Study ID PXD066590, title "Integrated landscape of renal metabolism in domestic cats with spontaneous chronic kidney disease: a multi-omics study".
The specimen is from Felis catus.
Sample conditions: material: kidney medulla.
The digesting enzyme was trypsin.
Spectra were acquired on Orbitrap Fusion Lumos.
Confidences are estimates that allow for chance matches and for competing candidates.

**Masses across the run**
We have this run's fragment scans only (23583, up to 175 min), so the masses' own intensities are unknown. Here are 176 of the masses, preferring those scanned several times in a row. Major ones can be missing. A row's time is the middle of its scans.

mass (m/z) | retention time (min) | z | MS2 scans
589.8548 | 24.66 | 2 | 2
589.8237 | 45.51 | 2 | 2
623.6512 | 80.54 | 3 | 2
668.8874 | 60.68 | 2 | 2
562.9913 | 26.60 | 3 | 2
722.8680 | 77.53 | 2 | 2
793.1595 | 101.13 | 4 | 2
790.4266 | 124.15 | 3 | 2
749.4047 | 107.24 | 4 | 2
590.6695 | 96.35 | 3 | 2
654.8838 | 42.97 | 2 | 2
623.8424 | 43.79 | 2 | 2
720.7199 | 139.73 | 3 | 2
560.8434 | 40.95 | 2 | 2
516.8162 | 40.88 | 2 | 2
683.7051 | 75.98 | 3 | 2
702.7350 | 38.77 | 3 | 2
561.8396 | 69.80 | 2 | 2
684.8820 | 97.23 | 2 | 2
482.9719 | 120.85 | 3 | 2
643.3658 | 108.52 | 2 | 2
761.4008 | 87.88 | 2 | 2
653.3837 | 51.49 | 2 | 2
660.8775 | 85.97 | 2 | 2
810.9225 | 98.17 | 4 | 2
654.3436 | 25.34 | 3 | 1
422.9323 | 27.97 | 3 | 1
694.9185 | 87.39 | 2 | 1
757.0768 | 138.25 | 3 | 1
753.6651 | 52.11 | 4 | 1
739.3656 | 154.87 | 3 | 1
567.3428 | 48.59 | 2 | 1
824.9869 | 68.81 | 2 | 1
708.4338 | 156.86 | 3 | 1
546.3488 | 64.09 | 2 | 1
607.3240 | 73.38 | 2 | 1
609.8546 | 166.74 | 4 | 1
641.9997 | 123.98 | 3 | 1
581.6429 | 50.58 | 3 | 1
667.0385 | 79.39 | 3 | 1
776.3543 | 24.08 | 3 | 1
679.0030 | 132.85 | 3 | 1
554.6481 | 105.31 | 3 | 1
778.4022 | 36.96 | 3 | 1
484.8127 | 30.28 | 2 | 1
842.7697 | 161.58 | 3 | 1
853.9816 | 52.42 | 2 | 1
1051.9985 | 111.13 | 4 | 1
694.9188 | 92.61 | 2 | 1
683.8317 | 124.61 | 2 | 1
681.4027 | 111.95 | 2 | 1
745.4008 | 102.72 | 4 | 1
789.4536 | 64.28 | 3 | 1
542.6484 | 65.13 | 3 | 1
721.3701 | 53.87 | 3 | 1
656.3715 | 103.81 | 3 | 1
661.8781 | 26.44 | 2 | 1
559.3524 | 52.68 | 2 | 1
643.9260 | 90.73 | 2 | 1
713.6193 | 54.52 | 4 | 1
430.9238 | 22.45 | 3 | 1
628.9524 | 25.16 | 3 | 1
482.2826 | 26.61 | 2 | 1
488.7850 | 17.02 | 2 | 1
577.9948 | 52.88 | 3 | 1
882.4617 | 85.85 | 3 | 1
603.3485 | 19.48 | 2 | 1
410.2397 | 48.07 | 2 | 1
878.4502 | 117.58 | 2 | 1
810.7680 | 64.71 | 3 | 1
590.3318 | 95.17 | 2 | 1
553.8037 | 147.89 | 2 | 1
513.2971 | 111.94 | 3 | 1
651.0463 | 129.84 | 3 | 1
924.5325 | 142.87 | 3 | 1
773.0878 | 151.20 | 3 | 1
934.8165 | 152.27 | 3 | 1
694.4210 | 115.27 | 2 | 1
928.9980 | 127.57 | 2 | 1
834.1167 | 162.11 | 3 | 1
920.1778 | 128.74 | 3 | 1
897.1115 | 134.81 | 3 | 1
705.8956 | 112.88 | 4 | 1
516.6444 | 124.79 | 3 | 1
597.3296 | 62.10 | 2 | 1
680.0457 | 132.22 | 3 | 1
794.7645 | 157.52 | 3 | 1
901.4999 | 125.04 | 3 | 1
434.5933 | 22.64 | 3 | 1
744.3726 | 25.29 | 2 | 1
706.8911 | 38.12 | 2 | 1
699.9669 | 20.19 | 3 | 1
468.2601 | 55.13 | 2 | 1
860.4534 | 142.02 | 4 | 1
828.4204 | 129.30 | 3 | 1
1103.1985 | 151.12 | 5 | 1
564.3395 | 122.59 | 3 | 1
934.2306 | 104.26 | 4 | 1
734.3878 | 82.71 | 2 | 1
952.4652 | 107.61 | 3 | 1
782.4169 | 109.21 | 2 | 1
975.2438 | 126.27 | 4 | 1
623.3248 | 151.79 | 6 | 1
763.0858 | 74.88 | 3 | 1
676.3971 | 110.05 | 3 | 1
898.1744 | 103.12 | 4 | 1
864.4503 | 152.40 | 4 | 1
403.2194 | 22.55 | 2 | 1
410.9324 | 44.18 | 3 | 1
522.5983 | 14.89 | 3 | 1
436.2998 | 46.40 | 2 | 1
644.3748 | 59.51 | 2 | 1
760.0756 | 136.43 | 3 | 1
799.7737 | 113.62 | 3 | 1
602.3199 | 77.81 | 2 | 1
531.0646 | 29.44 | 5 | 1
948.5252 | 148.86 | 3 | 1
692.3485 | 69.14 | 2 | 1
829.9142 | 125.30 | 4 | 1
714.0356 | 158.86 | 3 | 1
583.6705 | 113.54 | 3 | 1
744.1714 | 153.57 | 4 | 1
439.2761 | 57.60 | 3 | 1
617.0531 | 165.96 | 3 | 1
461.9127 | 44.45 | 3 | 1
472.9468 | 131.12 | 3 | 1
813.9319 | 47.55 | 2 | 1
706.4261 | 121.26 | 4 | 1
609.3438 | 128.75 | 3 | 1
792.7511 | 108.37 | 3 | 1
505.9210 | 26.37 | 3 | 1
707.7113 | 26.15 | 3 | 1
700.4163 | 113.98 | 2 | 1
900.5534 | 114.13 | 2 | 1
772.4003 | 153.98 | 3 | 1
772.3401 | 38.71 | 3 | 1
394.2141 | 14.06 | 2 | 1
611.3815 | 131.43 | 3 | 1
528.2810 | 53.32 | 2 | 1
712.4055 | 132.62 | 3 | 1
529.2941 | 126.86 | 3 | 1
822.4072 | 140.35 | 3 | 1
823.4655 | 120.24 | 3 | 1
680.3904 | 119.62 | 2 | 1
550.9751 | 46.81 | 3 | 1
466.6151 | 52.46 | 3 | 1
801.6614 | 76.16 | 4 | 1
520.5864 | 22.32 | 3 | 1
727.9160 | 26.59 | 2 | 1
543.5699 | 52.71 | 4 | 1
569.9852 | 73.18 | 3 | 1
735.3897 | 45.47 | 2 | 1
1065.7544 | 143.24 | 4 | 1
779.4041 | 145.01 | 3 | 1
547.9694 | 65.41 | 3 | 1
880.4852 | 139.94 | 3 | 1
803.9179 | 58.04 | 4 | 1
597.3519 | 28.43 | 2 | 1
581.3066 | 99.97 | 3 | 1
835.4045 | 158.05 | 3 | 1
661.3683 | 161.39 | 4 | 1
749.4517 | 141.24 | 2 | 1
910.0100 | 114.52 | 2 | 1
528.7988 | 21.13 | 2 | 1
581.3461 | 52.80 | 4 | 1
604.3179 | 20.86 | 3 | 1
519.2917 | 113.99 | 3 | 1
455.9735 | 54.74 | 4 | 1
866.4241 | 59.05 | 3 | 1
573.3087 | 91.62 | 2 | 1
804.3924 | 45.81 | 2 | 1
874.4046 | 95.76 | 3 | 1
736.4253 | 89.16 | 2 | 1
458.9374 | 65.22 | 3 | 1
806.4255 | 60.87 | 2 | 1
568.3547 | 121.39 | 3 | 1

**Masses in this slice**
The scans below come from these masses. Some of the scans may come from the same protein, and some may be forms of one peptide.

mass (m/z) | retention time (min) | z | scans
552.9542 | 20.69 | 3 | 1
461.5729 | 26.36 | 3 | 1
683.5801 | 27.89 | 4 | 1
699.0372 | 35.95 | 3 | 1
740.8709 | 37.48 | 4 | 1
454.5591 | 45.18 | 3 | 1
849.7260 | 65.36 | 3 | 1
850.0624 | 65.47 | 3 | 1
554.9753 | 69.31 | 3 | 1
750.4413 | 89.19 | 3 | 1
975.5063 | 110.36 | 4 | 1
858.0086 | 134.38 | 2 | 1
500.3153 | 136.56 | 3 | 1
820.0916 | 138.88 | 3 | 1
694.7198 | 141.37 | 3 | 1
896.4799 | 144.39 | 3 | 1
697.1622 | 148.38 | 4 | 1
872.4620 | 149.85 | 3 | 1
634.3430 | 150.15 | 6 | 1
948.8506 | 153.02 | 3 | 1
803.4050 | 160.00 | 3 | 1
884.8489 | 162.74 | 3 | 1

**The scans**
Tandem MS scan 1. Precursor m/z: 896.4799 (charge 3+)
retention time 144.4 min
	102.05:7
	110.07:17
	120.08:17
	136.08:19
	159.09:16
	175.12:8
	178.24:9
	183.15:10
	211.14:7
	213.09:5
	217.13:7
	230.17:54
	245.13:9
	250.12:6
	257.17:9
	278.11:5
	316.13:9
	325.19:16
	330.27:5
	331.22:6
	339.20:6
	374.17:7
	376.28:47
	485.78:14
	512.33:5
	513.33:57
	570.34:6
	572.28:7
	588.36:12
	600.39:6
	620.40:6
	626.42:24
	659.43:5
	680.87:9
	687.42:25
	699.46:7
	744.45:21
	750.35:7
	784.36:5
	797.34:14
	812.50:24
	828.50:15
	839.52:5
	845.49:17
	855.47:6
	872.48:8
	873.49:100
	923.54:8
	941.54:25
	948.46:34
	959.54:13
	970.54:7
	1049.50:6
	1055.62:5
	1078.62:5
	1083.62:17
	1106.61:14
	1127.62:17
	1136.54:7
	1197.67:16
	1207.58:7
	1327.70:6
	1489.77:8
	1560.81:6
Hits:
1. [+229.1629]-TLGSVGEPINYEAWEWLHK[+229.1629]	almost certain, 99%
Peak assignments:
| m/z | ion |
|---|---|
| 873.49 | b7 |
| 513.33 | y2 |
| 230.17 | whole tag |
| 376.28 | y1 |
| 687.42 | b5 |
| 941.54 | y5 |
| 812.50 | y4 |
| 626.42 | y3 |
| 744.45 | b6 |
| 136.08 | Y immonium |
| 845.49 | a7 |
| 110.07 | H immonium |
| 1083.62 | b9 |
| 1127.62 | y6 |
| 159.09 | W immonium |
| 325.19 | int(PIN) |
| 1197.67 | b10 |
| 588.36 | b4 |
| 183.15 | int(PI-CO) |
| 257.17 | y2^2 |
| 316.13 | int(WE) |
| 923.54 | y5-H2O |
| 1489.77 | b12 |
| 211.14 | int(PI) |
| 970.54 | b8 |
| 102.05 | E immonium |
| 855.47 | b7-H2O |
| 1327.70 | y8 |
| 1560.81 | b13 |
| 250.12 | int(NY-CO) |
| 331.22 | b1 |
| 570.34 | b4-H2O |
| 278.11 | int(NY) |
| 1055.62 | a9 |
| 659.43 | a5 |

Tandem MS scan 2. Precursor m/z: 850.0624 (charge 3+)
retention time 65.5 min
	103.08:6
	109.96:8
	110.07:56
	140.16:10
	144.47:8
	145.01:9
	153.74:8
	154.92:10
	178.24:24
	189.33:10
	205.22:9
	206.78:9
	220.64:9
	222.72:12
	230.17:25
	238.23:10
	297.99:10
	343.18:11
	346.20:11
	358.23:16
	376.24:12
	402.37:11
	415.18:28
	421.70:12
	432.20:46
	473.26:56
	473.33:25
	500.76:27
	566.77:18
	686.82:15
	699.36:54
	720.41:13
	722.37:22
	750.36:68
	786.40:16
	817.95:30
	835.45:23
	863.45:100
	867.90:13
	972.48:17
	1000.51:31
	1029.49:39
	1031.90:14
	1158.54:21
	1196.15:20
Hits:
1. [+229.1629]-QN[+0.9840]GGYIHC[+57.0215]TQEGWSPAVPC[+57.0215]R isolated at M+1	highly likely, 90%
Peak assignments:
| m/z | ion |
|---|---|
| 863.45 | b6 |
| 750.36 | b5 |
| 473.26 | b2 |
| 110.07 | H immonium |
| 699.36 | y6 |
| 432.20 | y3 |
| 1029.49 | y9 |
| 1000.51 | b7 |
| 415.18 | y3-NH3 |
| 500.76 | b7^2 |
| 230.17 | whole tag |
| 835.45 | a6 |
| 722.37 | a5 |
| 1158.54 | y10 |
| 972.48 | y8 |
| 358.23 | b1 |
| 786.40 | y7 |

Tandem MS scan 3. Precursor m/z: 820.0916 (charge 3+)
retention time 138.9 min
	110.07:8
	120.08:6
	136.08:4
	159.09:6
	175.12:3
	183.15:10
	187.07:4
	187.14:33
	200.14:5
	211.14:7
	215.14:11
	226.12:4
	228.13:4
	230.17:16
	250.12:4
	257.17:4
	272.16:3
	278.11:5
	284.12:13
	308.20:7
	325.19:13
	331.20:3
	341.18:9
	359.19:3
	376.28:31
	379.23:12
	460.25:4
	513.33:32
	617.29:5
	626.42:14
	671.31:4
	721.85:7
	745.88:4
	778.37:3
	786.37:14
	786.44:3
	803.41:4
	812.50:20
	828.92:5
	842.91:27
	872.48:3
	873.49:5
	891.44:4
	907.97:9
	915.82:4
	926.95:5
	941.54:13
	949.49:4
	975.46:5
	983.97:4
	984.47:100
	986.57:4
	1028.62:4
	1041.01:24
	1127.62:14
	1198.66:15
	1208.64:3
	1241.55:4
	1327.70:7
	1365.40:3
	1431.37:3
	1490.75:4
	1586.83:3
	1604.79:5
Against scan 1, this peptide measures about 229.16 Da lighter. The peaks in common include scan 1's y1, y2, y2^2, y3, y4, y5, y6 and y8. Moved by the same mass: that scan's b4 to 359.19.
Hits:
1. TLGSVGEPINYEAWEWLHK[+229.1629]	almost certain, 99%
Peak assignments:
| m/z | ion |
|---|---|
| 187.14 | a2 |
| 513.33 | y2 |
| 376.28 | y1 |
| 812.50 | y4 |
| 230.17 | whole tag |
| 1198.66 | y7 |
| 1127.62 | y6 |
| 626.42 | y3 |
| 941.54 | y5 |
| 325.19 | int(PIN) |
| 284.12 | int(GEP) |
| 215.14 | b2 |
| 183.15 | int(PI-CO) |
| 341.18 | b4-H2O |
| 907.97 | y12^2 |
| 110.07 | H immonium |
| 1327.70 | y8 |
| 211.14 | int(PI) |
| 159.09 | W immonium |
| 1604.79 | y10 |
| 617.29 | int(PINYE) |
| 200.14 | int(IN-CO) |
| 278.11 | int(NY) |
| 228.13 | int(IN) |
| 136.08 | Y immonium |
| 250.12 | int(NY-CO) |
| 257.17 | y2^2 |
| 187.07 | int(GE) |
| 1490.75 | y9 |
| 745.88 | y9^2 |
| 331.20 | a4 |
| 359.19 | b4 |
| 272.16 | b3 |

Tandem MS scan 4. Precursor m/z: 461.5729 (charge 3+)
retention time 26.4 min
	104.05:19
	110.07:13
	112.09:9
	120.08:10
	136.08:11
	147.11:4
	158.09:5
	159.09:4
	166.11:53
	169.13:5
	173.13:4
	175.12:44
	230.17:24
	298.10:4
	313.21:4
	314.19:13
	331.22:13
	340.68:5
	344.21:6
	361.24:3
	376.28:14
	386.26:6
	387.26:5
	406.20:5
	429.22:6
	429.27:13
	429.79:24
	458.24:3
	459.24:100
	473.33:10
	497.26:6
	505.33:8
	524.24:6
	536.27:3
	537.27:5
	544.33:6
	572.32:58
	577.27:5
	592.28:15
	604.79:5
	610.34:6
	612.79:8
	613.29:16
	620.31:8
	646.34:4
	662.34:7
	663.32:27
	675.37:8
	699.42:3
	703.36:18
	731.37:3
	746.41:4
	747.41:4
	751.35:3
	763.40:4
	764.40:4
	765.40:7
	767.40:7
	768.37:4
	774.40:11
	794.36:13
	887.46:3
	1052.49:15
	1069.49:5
Hits:
1. [+229.1629]-GGDLMAYDRR	almost certain, 99%
Peak assignments:
| m/z | ion |
|---|---|
| 459.24 | b3 |
| 572.32 | b4 |
| 166.11 | y2^2 |
| 175.12 | y1 |
| 663.32 | y5-NH3 |
| 230.17 | whole tag |
| 104.05 | M immonium |
| 703.36 | b5 |
| 592.28 | y4-NH3 |
| 1052.49 | b8 |
| 314.19 | y2-NH3 |
| 794.36 | y6-NH3 |
| 331.22 | y2 |
| 136.08 | Y immonium |
| 774.40 | b6 |
| 112.09 | R-NH3 immonium |
| 675.37 | a5 |
| 662.34 | y5-H2O |
| 429.22 | y3-NH3 |
| 544.33 | a4 |
| 344.21 | b2 |
| 406.20 | y6^2 |
| 340.68 | y5^2 |
| 158.09 | y1-NH3 |
| 746.41 | a6 |
| 313.21 | y2-H2O |

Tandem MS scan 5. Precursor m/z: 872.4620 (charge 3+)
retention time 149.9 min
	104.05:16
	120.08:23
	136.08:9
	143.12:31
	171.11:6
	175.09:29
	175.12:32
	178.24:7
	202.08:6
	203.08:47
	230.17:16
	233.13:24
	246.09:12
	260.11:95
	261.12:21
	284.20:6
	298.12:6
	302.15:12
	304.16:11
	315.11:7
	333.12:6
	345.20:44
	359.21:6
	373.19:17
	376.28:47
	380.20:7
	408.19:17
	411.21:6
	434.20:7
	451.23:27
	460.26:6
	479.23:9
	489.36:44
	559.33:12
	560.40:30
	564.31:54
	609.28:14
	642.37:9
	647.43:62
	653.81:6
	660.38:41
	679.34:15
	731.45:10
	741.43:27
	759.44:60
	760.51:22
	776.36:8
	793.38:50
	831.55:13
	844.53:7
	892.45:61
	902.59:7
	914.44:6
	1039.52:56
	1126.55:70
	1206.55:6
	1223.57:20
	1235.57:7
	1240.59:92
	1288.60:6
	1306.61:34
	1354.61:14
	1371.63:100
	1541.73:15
Hits:
1. IGIVGGC[+57.0215]QEYTGAPYFAAISALK[+229.1629]	almost certain, 99%
Peak assignments:
| m/z | ion |
|---|---|
| 647.43 | y4 |
| 376.28 | y1 |
| 489.36 | y2 |
| 1306.61 | b13 |
| 143.12 | a2 |
| 560.40 | y3 |
| 120.08 | F immonium |
| 760.51 | y5 |
| 408.19 | int(PYF) |
| 230.17 | whole tag |
| 831.55 | y6 |
| 136.08 | Y immonium |
| 479.23 | int(APYF) |
| 902.59 | y7 |
| 1235.57 | b12 |
| 914.44 | b9 |
| 1288.60 | b13-H2O |
| 171.11 | b2 |
| 284.20 | b3 |

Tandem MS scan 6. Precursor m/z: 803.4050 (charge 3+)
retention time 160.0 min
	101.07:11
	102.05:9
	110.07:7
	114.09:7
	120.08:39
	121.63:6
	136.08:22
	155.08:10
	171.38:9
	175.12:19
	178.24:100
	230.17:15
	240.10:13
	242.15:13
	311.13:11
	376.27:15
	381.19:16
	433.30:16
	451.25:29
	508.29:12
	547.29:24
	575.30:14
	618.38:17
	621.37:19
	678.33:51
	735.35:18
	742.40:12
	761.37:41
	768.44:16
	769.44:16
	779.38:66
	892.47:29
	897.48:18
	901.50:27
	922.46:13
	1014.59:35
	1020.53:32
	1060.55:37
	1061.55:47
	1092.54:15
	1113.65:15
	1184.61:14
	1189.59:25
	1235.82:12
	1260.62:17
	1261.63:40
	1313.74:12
Hits:
1. [+229.1629]-ESTMTLQQAEYEFLSFVR	almost certain, 99%
Peak assignments:
| m/z | ion |
|---|---|
| 779.38 | b5 |
| 678.33 | b4 |
| 1061.55 | y8+i |
| 761.37 | b5-H2O |
| 120.08 | F immonium |
| 1060.55 | y8 |
| 1020.53 | b7 |
| 892.47 | b6 |
| 1189.59 | y9 |
| 547.29 | b3 |
| 136.08 | Y immonium |
| 175.12 | y1 |
| 621.37 | y5 |
| 897.48 | y7 |
| 1260.62 | y10 |
| 768.44 | y6 |
| 230.17 | whole tag |
| 922.46 | y15-H2O^2 |
| 242.15 | int(LQ) |
| 508.29 | y4 |
| 101.07 | Q immonium |
| 102.05 | E immonium |

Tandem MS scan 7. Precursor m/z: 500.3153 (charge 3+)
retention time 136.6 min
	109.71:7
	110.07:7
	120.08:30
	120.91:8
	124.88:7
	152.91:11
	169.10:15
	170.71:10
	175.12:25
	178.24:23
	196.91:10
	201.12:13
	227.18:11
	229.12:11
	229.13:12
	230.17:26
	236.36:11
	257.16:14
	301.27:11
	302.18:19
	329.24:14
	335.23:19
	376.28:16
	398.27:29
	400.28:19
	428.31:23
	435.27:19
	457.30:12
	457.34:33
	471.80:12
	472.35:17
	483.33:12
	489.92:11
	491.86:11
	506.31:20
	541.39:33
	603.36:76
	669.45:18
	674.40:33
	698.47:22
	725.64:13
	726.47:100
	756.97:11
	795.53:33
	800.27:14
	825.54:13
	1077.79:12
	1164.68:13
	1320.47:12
Hits:
1. [+229.1629]-VVLAGGVAPALFR	almost certain, 99%
Peak assignments:
| m/z | ion |
|---|---|
| 726.47 | b6 |
| 603.36 | y5 |
| 674.40 | y6 |
| 541.39 | b3 |
| 120.08 | F immonium |
| 230.17 | whole tag |
| 175.12 | y1 |
| 428.31 | b2 |
| 698.47 | a6 |
| 506.31 | y4 |
| 435.27 | y3 |
| 302.18 | y5^2 |
| 669.45 | b5 |
| 169.10 | int(AP) |
| 329.24 | b1 |
| 825.54 | b7 |

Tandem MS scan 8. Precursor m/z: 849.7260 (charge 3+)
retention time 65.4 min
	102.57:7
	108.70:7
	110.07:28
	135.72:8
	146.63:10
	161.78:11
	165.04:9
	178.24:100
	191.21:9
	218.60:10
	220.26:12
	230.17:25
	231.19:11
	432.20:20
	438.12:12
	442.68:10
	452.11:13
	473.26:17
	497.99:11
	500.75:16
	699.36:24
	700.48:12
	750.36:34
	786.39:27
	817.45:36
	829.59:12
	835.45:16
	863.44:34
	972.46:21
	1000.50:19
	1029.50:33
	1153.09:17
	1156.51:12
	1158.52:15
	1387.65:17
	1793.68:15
Hits:
1. [+229.1629]-QN[+0.9840]GGYIHC[+57.0215]TQEGWSPAVPC[+57.0215]R	highly likely, 95%
Peak assignments:
| m/z | ion |
|---|---|
| 750.36 | b5 |
| 863.44 | b6 |
| 1029.50 | y9 |
| 110.07 | H immonium |
| 786.39 | y7 |
| 230.17 | whole tag |
| 699.36 | y6 |
| 972.46 | y8 |
| 432.20 | y3 |
| 1000.50 | b7 |
| 1387.65 | y12 |
| 473.26 | b2 |
| 500.75 | b7^2 |
| 835.45 | a6 |
| 1158.52 | y10 |

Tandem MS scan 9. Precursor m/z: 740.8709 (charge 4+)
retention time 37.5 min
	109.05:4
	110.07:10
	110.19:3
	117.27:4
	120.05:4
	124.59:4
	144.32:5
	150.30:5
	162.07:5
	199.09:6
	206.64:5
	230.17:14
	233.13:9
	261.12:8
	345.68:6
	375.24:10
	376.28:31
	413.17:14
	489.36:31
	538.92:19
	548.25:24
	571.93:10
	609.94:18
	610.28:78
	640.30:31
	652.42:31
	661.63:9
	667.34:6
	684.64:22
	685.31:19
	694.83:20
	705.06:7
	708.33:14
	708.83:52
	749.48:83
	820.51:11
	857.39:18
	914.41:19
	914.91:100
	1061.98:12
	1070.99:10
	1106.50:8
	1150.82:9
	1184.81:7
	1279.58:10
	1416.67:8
Hits:
1. [+229.1629]-YC[+57.0215]RPESQEHPEADPGSAAPYLK[+229.1629]	almost certain, 99%
Peak assignments:
| m/z | ion |
|---|---|
| 914.91 | b13^2 |
| 749.48 | y4 |
| 610.28 | b13^3 |
| 708.83 | b9^2 |
| 652.42 | y3 |
| 489.36 | y2 |
| 640.30 | b8^2 |
| 376.28 | y1 |
| 548.25 | b11^3 |
| 857.39 | b12^2 |
| 413.17 | int(PEAD) |
| 230.17 | whole tag |
| 1061.98 | b17-H2O^2 |
| 820.51 | y5 |
| 110.07 | H immonium |
| 375.24 | y4^2 |
| 1279.58 | b8 |
| 571.93 | b12^3 |
| 1070.99 | b17^2 |
| 233.13 | int(PY-CO) |
| 661.63 | b15^3 |
| 261.12 | int(PY) |
| 1106.50 | b18^2 |

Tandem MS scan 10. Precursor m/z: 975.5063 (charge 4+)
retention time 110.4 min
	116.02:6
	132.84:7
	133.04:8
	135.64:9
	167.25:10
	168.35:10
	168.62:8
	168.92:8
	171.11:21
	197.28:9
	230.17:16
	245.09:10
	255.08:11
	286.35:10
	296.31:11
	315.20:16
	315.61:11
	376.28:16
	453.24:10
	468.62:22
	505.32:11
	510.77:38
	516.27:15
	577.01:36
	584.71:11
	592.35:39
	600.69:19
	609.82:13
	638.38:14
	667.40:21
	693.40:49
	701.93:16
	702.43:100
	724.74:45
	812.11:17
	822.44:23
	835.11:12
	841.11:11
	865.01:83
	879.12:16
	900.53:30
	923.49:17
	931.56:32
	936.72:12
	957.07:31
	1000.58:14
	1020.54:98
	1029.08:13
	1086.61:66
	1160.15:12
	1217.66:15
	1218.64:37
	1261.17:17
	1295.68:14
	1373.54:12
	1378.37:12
Hits:
1. [+229.1629]-K[+229.1629]SAADK[+229.1629]DPIDALSGDFDSC[+57.0215]PTPTETSEK[+229.1629]	almost certain, 99%
Peak assignments:
| m/z | ion |
|---|---|
| 702.43 | b7^2 |
| 1020.54 | y7 |
| 865.01 | b10^2 |
| 1086.61 | b15^2 |
| 693.40 | y4 |
| 724.74 | b15^3 |
| 592.35 | y3 |
| 510.77 | y7^2 |
| 1218.64 | y9 |
| 577.01 | b10^3 |
| 931.56 | b5 |
| 957.07 | b12^2 |
| 900.53 | b11^2 |
| 822.44 | y5 |
| 468.62 | b7^3 |
| 667.40 | b13^3 |
| 600.69 | b11^3 |
| 923.49 | y6 |
| 1261.17 | b18^2 |
| 812.11 | b17^3 |
| 376.28 | y1 |
| 230.17 | whole tag |
| 1217.66 | b17^2 |
| 638.38 | b12^3 |
| 1000.58 | b13^2 |
| 609.82 | y9^2 |
| 1160.15 | b16^2 |
| 505.32 | y2 |
| 841.11 | b18^3 |
| 453.24 | y6-H2O^2 |
| 133.04 | C(cam) immonium |

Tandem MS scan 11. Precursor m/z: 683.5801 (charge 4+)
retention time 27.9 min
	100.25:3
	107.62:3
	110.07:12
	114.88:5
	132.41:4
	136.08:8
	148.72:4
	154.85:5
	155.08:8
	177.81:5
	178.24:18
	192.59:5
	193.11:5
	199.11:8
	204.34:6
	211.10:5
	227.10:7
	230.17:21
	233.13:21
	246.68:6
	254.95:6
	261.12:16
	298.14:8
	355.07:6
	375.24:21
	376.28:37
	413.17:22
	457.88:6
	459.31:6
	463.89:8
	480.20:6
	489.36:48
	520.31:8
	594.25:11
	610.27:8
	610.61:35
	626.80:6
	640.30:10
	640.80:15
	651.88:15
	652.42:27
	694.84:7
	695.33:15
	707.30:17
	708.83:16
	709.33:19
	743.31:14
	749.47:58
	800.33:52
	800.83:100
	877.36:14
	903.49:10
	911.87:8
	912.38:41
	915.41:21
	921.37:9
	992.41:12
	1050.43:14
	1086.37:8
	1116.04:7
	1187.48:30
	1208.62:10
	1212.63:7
Against scan 9, the neutral mass is about 229.16 Da lighter. Recurring here: scan 9's y1, y2, y3, y4 and y4^2. Moved by the same mass, divided by the ion's charge: that scan's b8 to 1050.43, b9^2 to 594.25, b13^2 to 800.33.
Hits:
1. YC[+57.0215]RPESQEHPEADPGSAAPYLK[+229.1629]	almost certain, 99%
Peak assignments:
| m/z | ion |
|---|---|
| 800.83 | b13^2+i |
| 749.47 | y4 |
| 800.33 | b13^2 |
| 489.36 | y2 |
| 912.38 | b16-NH3^2 |
| 376.28 | y1 |
| 1187.48 | b9 |
| 652.42 | y3 |
| 413.17 | int(PEAD) |
| 230.17 | whole tag |
| 375.24 | y4^2 |
| 233.13 | int(PY-CO) |
| 707.30 | b11^2 |
| 261.12 | int(PY) |
| 877.36 | b15^2 |
| 1050.43 | b8 |
| 110.07 | H immonium |
| 594.25 | b9^2 |
| 136.08 | Y immonium |
| 911.87 | b16-H2O^2 |
| 199.11 | int(PE-CO) |
| 298.14 | int(PEA) |
| 155.08 | int(PG) |
| 227.10 | int(PE) |
| 480.20 | b3 |

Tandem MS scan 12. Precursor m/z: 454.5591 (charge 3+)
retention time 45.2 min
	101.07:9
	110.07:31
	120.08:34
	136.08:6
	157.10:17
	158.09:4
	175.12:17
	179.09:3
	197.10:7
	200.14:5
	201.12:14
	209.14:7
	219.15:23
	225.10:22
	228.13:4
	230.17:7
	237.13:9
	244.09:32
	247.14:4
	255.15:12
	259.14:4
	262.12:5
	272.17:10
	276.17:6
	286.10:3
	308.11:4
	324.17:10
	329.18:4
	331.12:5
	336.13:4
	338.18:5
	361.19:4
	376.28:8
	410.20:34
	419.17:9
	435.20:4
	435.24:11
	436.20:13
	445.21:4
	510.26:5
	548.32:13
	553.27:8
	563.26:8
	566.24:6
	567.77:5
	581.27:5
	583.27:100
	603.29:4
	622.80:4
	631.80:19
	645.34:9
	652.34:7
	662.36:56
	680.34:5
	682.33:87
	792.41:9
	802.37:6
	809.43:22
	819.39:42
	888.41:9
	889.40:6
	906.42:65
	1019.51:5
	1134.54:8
Hits:
1. VGADLSHVFC[+57.0215]TR	almost certain, 99%
Peak assignments:
| m/z | ion |
|---|---|
| 583.27 | y4 |
| 682.33 | y5 |
| 906.42 | y7 |
| 819.39 | y6 |
| 410.20 | y6^2 |
| 120.08 | F immonium |
| 244.09 | int(GAD) |
| 110.07 | H immonium |
| 219.15 | int(VF-CO) |
| 225.10 | int(SH) |
| 631.80 | y11^2 |
| 157.10 | b2 |
| 175.12 | y1 |
| 201.12 | int(LS) |
| 436.20 | y3 |
| 324.17 | int(SHV) |
| 237.13 | int(HV) |
| 888.41 | y7-H2O |
| 419.17 | y3-NH3 |
| 1134.54 | y9 |
| 652.34 | a7 |
| 209.14 | int(HV-CO) |
| 197.10 | int(SH-CO) |
| 889.40 | y7-NH3 |
| 566.24 | y4-NH3 |
| 802.37 | y6-NH3 |
| 276.17 | y2 |
| 567.77 | y9^2 |
| 338.18 | int(LSH) |
| 1019.51 | y8 |
| 680.34 | b7 |
| 200.14 | a3 |
| 510.26 | y8^2 |
| 228.13 | b3 |
| 603.29 | y10^2 |
| 158.09 | y1-NH3 |
| 247.14 | int(VF) |
| 622.80 | y11-H2O^2 |
| 308.11 | int(FC[+57.0215]) |
| 259.14 | y2-NH3 |

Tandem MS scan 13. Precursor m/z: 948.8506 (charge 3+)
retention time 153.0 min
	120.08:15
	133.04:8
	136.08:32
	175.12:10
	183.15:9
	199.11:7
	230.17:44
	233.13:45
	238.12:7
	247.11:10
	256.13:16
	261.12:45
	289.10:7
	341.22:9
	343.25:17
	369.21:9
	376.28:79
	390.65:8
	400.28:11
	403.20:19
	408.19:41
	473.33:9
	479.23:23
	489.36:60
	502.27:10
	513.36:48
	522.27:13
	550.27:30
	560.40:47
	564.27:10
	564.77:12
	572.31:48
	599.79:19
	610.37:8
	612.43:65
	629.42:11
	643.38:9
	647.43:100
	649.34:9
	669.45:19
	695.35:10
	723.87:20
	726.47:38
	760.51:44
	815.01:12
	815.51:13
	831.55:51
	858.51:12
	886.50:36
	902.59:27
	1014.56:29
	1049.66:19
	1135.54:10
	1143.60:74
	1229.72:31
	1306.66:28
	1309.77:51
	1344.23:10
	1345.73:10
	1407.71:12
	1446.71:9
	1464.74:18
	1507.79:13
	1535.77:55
Compared with scan 5, the neutral mass is about 229.17 Da heavier. Recurring here: that scan's y1, y2, y3, y4, y5, y6 and y7. Moved by the same mass: scan 5's b2 to 400.28, b3 to 513.36, b9 to 1143.60, b12 to 1464.74, b13 to 1535.77.
Hits:
1. [+229.1629]-IGIVGGC[+57.0215]QEYTGAPYFAAISALK[+229.1629]	almost certain, 99%
Peak assignments:
| m/z | ion |
|---|---|
| 647.43 | y4 |
| 376.28 | y1 |
| 1143.60 | b9 |
| 612.43 | b4 |
| 489.36 | y2 |
| 1535.77 | b13 |
| 831.55 | y6 |
| 1309.77 | y10 |
| 513.36 | b3 |
| 560.40 | y3 |
| 261.12 | int(PY) |
| 233.13 | int(PY-CO) |
| 760.51 | y5 |
| 230.17 | whole tag |
| 408.19 | int(PYF) |
| 726.47 | b6 |
| 886.50 | b7 |
| 136.08 | Y immonium |
| 550.27 | int(PYFAA) |
| 1014.56 | b8 |
| 1306.66 | b10 |
| 902.59 | y7 |
| 479.23 | int(APYF) |
| 1049.66 | y8 |
| 669.45 | b5 |
| 1464.74 | b12 |
| 343.25 | b1 |
| 120.08 | F immonium |
| 1507.79 | a13 |
| 858.51 | a7 |
| 1407.71 | b11 |
| 400.28 | b2 |
| 629.42 | y4-H2O |
| 1446.71 | b12-H2O |
| 133.04 | C(cam) immonium |
| 289.10 | int(C[+57.0215]Q) |

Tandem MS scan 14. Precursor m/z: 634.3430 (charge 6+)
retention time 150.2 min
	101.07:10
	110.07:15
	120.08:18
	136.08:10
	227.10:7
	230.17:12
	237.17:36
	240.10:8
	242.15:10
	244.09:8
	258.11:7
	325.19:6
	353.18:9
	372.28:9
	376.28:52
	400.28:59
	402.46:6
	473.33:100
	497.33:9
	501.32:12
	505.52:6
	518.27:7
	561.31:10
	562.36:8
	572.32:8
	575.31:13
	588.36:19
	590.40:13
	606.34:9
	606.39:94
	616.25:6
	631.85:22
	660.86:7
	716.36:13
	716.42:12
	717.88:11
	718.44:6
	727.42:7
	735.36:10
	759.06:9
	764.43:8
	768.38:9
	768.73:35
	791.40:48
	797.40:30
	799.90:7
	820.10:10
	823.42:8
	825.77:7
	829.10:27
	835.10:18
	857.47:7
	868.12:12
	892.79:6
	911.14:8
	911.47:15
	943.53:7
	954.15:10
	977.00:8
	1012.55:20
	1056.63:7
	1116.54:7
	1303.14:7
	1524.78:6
Hits:
1. [+229.1629]-GLTPEVADHIGDYVQQHGGVSLVEQLLQDPK[+229.1629]	almost certain, 99%
Peak assignments:
| m/z | ion |
|---|---|
| 473.33 | y2 |
| 400.28 | b2 |
| 376.28 | y1 |
| 237.17 | y2^2 |
| 797.40 | b21^3 |
| 631.85 | b10^2 |
| 1012.55 | b8 |
| 588.36 | y3 |
| 835.10 | b22^3 |
| 911.47 | b24^3+i |
| 110.07 | H immonium |
| 716.36 | b18^3 |
| 575.31 | b9^2 |
| 868.12 | b23^3 |
| 230.17 | whole tag |
| 501.32 | b3 |
| 716.42 | y4 |
| 717.88 | b12^2 |
| 735.36 | b19^3 |
| 101.07 | Q immonium |
| 242.15 | int(QL) |
| 136.08 | Y immonium |
| 372.28 | a2 |
| 768.38 | b20^3 |
| 911.14 | b24^3 |
| 977.00 | b16^2 |
| 240.10 | int(EQ-H2O) |
| 244.09 | int(QD) |
| 258.11 | int(EQ) |
| 727.42 | b5 |
| 227.10 | int(PE) |

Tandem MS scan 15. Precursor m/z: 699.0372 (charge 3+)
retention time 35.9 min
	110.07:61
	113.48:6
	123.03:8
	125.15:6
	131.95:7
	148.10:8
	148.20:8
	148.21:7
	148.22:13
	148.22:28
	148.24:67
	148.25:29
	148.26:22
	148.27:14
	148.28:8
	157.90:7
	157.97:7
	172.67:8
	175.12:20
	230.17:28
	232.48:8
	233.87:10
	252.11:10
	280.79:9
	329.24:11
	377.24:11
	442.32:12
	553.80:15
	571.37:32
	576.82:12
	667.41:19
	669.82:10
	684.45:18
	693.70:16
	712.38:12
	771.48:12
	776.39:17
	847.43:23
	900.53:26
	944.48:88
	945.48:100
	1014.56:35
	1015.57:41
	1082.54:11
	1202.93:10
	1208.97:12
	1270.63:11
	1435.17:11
Hits:
1. [+229.1629]-VLELSENHPASGEQTVR	almost certain, 99%
Peak assignments:
| m/z | ion |
|---|---|
| 945.48 | y9+i |
| 944.48 | y9 |
| 110.07 | H immonium |
| 1015.57 | b7+i |
| 1014.56 | b7 |
| 571.37 | b3 |
| 230.17 | whole tag |
| 900.53 | b6 |
| 847.43 | y8 |
| 175.12 | y1 |
| 684.45 | b4 |
| 776.39 | y7 |
| 771.48 | b5 |
| 442.32 | b2 |
| 329.24 | b1 |

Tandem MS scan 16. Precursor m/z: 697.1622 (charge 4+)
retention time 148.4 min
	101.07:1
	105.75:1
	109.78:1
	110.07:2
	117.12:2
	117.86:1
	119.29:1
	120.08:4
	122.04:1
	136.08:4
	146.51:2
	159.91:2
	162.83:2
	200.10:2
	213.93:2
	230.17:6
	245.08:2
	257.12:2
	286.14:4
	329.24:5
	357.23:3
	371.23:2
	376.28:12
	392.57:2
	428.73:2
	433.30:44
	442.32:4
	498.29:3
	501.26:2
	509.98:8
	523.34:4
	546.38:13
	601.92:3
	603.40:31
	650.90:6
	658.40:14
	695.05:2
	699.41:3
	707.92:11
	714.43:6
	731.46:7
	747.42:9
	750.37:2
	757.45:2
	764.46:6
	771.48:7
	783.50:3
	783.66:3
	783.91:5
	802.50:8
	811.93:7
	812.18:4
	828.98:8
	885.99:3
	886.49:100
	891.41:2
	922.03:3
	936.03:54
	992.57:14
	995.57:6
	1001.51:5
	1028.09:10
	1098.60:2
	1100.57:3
Hits:
1. [+229.1629]-VISELN[+0.9840]GK[+229.1629]NIEDVIAQGIGK[+229.1629]	more likely than not, 75%
2. [+229.1629]-VISELNGK[+229.1629]N[+0.9840]IEDVIAQGIGK[+229.1629]	less likely, 10%
Same sequence; the site is what is uncertain.
Peak assignments (best match):
| m/z | ion |
|---|---|
| 936.03 | b13^2 |
| 433.30 | y2 |
| 603.40 | y4 |
| 658.40 | b4 |
| 992.57 | b14^2 |
| 546.38 | y3 |
| 376.28 | y1 |
| 707.92 | b9^2 |
| 1028.09 | b15^2 |
| 802.50 | y6 |
| 828.98 | b11^2 |
| 731.46 | y5 |
| 771.48 | b5 |
| 764.46 | b10^2 |
| 650.90 | b8^2 |
| 714.43 | y5-NH3 |
| 230.17 | whole tag |
| 329.24 | b1 |
| 286.14 | int(LN[+0.9840]G) |
| 442.32 | b2 |
| 200.10 | int(AQ) |
| 257.12 | int(AQG) |
| 245.08 | int(ED) |
| 101.07 | Q immonium |

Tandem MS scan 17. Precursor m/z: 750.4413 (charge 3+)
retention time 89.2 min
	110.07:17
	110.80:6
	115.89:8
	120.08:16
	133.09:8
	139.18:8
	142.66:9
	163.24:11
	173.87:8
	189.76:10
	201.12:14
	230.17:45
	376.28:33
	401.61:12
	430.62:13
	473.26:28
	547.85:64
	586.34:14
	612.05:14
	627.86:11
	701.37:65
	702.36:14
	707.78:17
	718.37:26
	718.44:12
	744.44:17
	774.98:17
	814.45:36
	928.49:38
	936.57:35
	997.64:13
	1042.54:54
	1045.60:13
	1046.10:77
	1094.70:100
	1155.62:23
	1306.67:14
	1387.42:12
Hits:
1. [+229.1629]-QDLDINNIPTYK[+229.1629]K[+229.1629]	almost certain, 99%
Peak assignments:
| m/z | ion |
|---|---|
| 1094.70 | y5 |
| 701.37 | b4 |
| 547.85 | y5^2 |
| 1042.54 | b7 |
| 230.17 | whole tag |
| 928.49 | b6 |
| 814.45 | b5 |
| 376.28 | y1 |
| 473.26 | b2 |
| 1155.62 | b8 |
| 774.98 | y9^2 |
| 744.44 | precursor-H2O^3 |
| 586.34 | b3 |
| 997.64 | y4 |
| 718.44 | y8^2 |

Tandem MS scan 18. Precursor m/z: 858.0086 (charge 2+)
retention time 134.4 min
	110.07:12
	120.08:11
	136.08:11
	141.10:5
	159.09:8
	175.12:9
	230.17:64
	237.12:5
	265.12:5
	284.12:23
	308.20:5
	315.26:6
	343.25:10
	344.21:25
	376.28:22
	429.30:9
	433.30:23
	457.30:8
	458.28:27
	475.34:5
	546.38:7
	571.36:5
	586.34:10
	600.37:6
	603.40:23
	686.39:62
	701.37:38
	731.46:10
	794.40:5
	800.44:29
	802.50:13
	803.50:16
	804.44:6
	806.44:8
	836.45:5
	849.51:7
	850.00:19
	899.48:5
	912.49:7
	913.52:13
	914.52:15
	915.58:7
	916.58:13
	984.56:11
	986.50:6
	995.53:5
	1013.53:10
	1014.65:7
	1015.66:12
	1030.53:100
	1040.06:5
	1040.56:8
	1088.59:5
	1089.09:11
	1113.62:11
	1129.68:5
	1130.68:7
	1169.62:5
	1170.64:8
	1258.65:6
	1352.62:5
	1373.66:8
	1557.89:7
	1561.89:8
Hits:
1. [+229.1629]-NIEDVIAQGIGK[+229.1629]	almost certain, 99%
Peak assignments:
| m/z | ion |
|---|---|
| 230.17 | whole tag |
| 701.37 | b4 |
| 800.44 | b5 |
| 344.21 | b1 |
| 603.40 | y4 |
| 433.30 | y2 |
| 376.28 | y1 |
| 914.52 | b6+i |
| 913.52 | b6 |
| 802.50 | y6 |
| 984.56 | b7 |
| 586.34 | b3 |
| 731.46 | y5 |
| 429.30 | a2 |
| 457.30 | b2 |
| 1014.65 | y8 |
| 1130.68 | y9+i |
| 546.38 | y3 |
| 915.58 | y7 |
| 1129.68 | y9 |

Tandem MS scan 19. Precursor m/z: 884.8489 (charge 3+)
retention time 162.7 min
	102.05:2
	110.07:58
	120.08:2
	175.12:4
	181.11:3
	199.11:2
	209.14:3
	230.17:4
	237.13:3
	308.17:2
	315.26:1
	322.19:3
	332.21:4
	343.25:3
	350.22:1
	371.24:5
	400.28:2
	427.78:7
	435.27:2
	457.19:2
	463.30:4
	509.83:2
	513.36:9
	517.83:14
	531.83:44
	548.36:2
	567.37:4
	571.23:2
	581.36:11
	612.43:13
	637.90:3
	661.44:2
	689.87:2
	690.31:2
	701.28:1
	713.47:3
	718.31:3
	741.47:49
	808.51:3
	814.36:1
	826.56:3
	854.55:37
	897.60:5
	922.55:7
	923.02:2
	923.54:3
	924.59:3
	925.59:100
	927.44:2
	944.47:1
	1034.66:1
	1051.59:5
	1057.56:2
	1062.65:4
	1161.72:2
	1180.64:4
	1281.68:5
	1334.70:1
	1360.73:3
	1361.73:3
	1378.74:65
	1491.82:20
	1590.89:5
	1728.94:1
Hits:
1. [+229.1629]-IGIVELAHVLPTEENFLLLFR	almost certain, 99%
Peak assignments:
| m/z | ion |
|---|---|
| 925.59 | b7 |
| 1378.74 | y11 |
| 110.07 | H immonium |
| 741.47 | b5 |
| 531.83 | b8^2 |
| 854.55 | b6 |
| 1491.82 | y12 |
| 612.43 | b4 |
| 581.36 | b9^2 |
| 513.36 | b3 |
| 922.55 | y7 |
| 1051.59 | y8 |
| 897.60 | a7 |
| 1281.68 | y10 |
| 1590.89 | y13 |
| 1180.64 | y9 |
| 1062.65 | b8 |
| 175.12 | y1 |
| 230.17 | whole tag |
| 237.13 | int(HV) |
| 1361.73 | y11-H2O+i |
| 343.25 | b1 |
| 826.56 | a6 |
| 209.14 | int(HV-CO) |
| 1360.73 | y11-H2O |
| 713.47 | a5 |
| 322.19 | y2 |
| 637.90 | b10^2 |
| 808.51 | y6 |
| 718.31 | int(PTEENF) |
| 661.44 | y5 |
| 308.17 | int(AHV) |
| 120.08 | F immonium |
| 457.19 | int(PTEE) |
| 400.28 | b2 |
| 689.87 | y11^2 |
| 571.23 | int(PTEEN) |
| 435.27 | y3 |
| 923.02 | b15^2 |
| 548.36 | y4 |
| 199.11 | int(PT) |
| 102.05 | E immonium |
| 1161.72 | b9 |
| 1034.66 | a8 |
| 315.26 | a1 |
| 350.22 | int(HVL) |

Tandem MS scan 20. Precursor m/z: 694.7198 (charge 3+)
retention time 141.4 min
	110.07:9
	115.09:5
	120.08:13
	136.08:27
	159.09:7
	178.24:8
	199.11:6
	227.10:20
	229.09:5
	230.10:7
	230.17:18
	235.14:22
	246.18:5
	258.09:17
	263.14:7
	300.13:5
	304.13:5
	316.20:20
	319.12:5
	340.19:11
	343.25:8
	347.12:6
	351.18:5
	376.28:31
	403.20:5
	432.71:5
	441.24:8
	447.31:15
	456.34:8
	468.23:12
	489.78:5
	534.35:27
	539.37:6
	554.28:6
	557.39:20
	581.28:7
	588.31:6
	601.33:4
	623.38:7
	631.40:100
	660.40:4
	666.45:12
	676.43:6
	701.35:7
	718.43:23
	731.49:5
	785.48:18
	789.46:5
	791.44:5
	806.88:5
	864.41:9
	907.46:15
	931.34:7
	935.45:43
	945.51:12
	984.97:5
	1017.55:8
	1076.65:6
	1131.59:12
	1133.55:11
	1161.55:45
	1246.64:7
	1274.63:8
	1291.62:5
Hits:
1. YVASYLLAALGGNASPSAK[+229.1629]	almost certain, 99%
Peak assignments:
| m/z | ion |
|---|---|
| 631.40 | y4 |
| 376.28 | y1 |
| 534.35 | y3 |
| 136.08 | Y immonium |
| 718.43 | y5 |
| 235.14 | a2 |
| 316.20 | y4^2 |
| 230.17 | whole tag |
| 447.31 | y2 |
| 1017.55 | y9 |
| 263.14 | b2 |
| 789.46 | y6 |
| 403.20 | b4-H2O |
| 229.09 | int(GGN) |
| 300.13 | int(GGNA) |

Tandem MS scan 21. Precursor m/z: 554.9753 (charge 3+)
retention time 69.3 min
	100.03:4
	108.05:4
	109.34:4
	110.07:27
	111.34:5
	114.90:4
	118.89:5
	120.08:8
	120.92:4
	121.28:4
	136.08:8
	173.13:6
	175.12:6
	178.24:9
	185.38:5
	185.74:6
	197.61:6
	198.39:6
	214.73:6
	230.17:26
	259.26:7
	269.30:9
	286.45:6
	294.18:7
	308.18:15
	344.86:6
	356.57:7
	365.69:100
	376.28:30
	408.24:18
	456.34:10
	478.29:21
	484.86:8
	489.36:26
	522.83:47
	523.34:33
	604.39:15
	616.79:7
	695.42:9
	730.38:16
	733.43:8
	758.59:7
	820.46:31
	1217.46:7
Hits:
1. [+229.1629]-TFHDISEDLK[+229.1629]	almost certain, 99%
Peak assignments:
| m/z | ion |
|---|---|
| 365.69 | b4^2 |
| 820.46 | y5 |
| 376.28 | y1 |
| 110.07 | H immonium |
| 230.17 | whole tag |
| 489.36 | y2 |
| 478.29 | b2 |
| 730.38 | b4 |
| 604.39 | y3 |
| 308.18 | b3^2 |
| 120.08 | F immonium |
| 733.43 | y4 |

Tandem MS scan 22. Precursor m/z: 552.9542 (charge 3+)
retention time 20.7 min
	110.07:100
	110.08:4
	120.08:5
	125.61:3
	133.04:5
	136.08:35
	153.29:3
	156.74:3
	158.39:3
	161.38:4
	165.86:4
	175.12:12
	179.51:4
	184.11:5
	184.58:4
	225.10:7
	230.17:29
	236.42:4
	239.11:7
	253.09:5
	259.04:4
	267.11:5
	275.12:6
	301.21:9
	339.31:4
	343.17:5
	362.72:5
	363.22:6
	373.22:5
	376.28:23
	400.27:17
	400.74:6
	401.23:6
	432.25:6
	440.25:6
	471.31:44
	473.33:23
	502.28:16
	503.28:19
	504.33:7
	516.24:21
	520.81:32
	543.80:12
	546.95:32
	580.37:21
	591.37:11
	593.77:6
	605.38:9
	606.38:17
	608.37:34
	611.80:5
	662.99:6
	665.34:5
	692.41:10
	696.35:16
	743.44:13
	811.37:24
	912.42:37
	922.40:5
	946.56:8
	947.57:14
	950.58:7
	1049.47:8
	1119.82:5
Hits:
1. [+229.1629]-AVAHHTDC[+57.0215]TFIR	almost certain, 99%
Peak assignments:
| m/z | ion |
|---|---|
| 110.07 | H immonium |
| 471.31 | b3 |
| 912.42 | y7 |
| 608.37 | b4 |
| 546.95 | precursor-H2O^3 |
| 230.17 | whole tag |
| 811.37 | y6 |
| 580.37 | a4 |
| 516.24 | y8-H2O^2 |
| 400.27 | b2 |
| 696.35 | y5 |
| 175.12 | y1 |
| 301.21 | b1 |
| 1049.47 | y8 |
| 239.11 | int(HT) |
| 275.12 | int(HH) |
| 593.77 | y9^2 |
| 120.08 | F immonium |
| 611.80 | b9^2 |
| 133.04 | C(cam) immonium |
| 373.22 | b5^2 |

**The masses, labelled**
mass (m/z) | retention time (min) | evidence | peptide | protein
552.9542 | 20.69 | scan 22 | [+229.1629]-AVAHHTDC[+57.0215]TFIR | PSMC5
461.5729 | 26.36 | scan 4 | [+229.1629]-GGDLMAYDRR | HNRNPK
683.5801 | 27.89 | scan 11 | YC[+57.0215]RPESQEHPEADPGSAAPYLK[+229.1629] | STAT3
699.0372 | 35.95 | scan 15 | [+229.1629]-VLELSENHPASGEQTVR | PDGFRB
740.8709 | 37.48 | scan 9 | [+229.1629]-YC[+57.0215]RPESQEHPEADPGSAAPYLK[+229.1629] | STAT3
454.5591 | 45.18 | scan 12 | VGADLSHVFC[+57.0215]TR | CARKD
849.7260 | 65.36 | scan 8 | [+229.1629]-QN[+0.9840]GGYIHC[+57.0215]TQEGWSPAVPC[+57.0215]R | Sushi domain-containing protein (A0ABI7ZLC8)
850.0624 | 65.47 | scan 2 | [+229.1629]-QN[+0.9840]GGYIHC[+57.0215]TQEGWSPAVPC[+57.0215]R isolated at M+1 | Sushi domain-containing protein (A0ABI7ZLC8)
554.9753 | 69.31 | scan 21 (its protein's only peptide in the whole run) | [+229.1629]-TFHDISEDLK[+229.1629] | TMEM245 (rests on one peptide)
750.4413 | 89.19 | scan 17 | [+229.1629]-QDLDINNIPTYK[+229.1629]K[+229.1629] | CALB1
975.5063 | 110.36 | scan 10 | [+229.1629]-K[+229.1629]SAADK[+229.1629]DPIDALSGDFDSC[+57.0215]PTPTETSEK[+229.1629] | CAST
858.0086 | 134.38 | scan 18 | [+229.1629]-NIEDVIAQGIGK[+229.1629] | RPLP2
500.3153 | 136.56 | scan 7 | [+229.1629]-VVLAGGVAPALFR | FERMT3
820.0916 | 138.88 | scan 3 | TLGSVGEPINYEAWEWLHK[+229.1629] | ACSS1
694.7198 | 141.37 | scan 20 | YVASYLLAALGGNASPSAK[+229.1629] | RPLP2
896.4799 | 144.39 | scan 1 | [+229.1629]-TLGSVGEPINYEAWEWLHK[+229.1629] | ACSS1
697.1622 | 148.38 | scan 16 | [+229.1629]-VISELN[+0.9840]GK[+229.1629]NIEDVIAQGIGK[+229.1629] (site uncertain) | RPLP2
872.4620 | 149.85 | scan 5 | IGIVGGC[+57.0215]QEYTGAPYFAAISALK[+229.1629] | CARKD
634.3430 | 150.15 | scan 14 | [+229.1629]-GLTPEVADHIGDYVQQHGGVSLVEQLLQDPK[+229.1629] | HARS1
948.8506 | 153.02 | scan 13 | [+229.1629]-IGIVGGC[+57.0215]QEYTGAPYFAAISALK[+229.1629] | CARKD
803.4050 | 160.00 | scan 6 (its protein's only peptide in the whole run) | [+229.1629]-ESTMTLQQAEYEFLSFVR | REXO2 (rests on one peptide)
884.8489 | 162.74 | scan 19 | [+229.1629]-IGIVELAHVLPTEENFLLLFR | CALB1

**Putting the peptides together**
- Scans 5, 12 and 13: 2 peptides of ATP-dependent (S)-NAD(P)H-hydrate dehydratase (CARKD, A0ABI7WHA6). These scans cover residues 47-81 of its 318 residues.
- Scans 16, 18 and 20: 3 peptides of Large ribosomal subunit protein P2 (RPLP2, A0ABI7W5G5). These scans cover residues 3-21 and 42-61 of its 115 residues.
- Scans 17 and 19: 2 peptides of Calbindin (CALB1, A0ABI7YN78). These scans cover residues 73-93 and 224-236 of its 261 residues.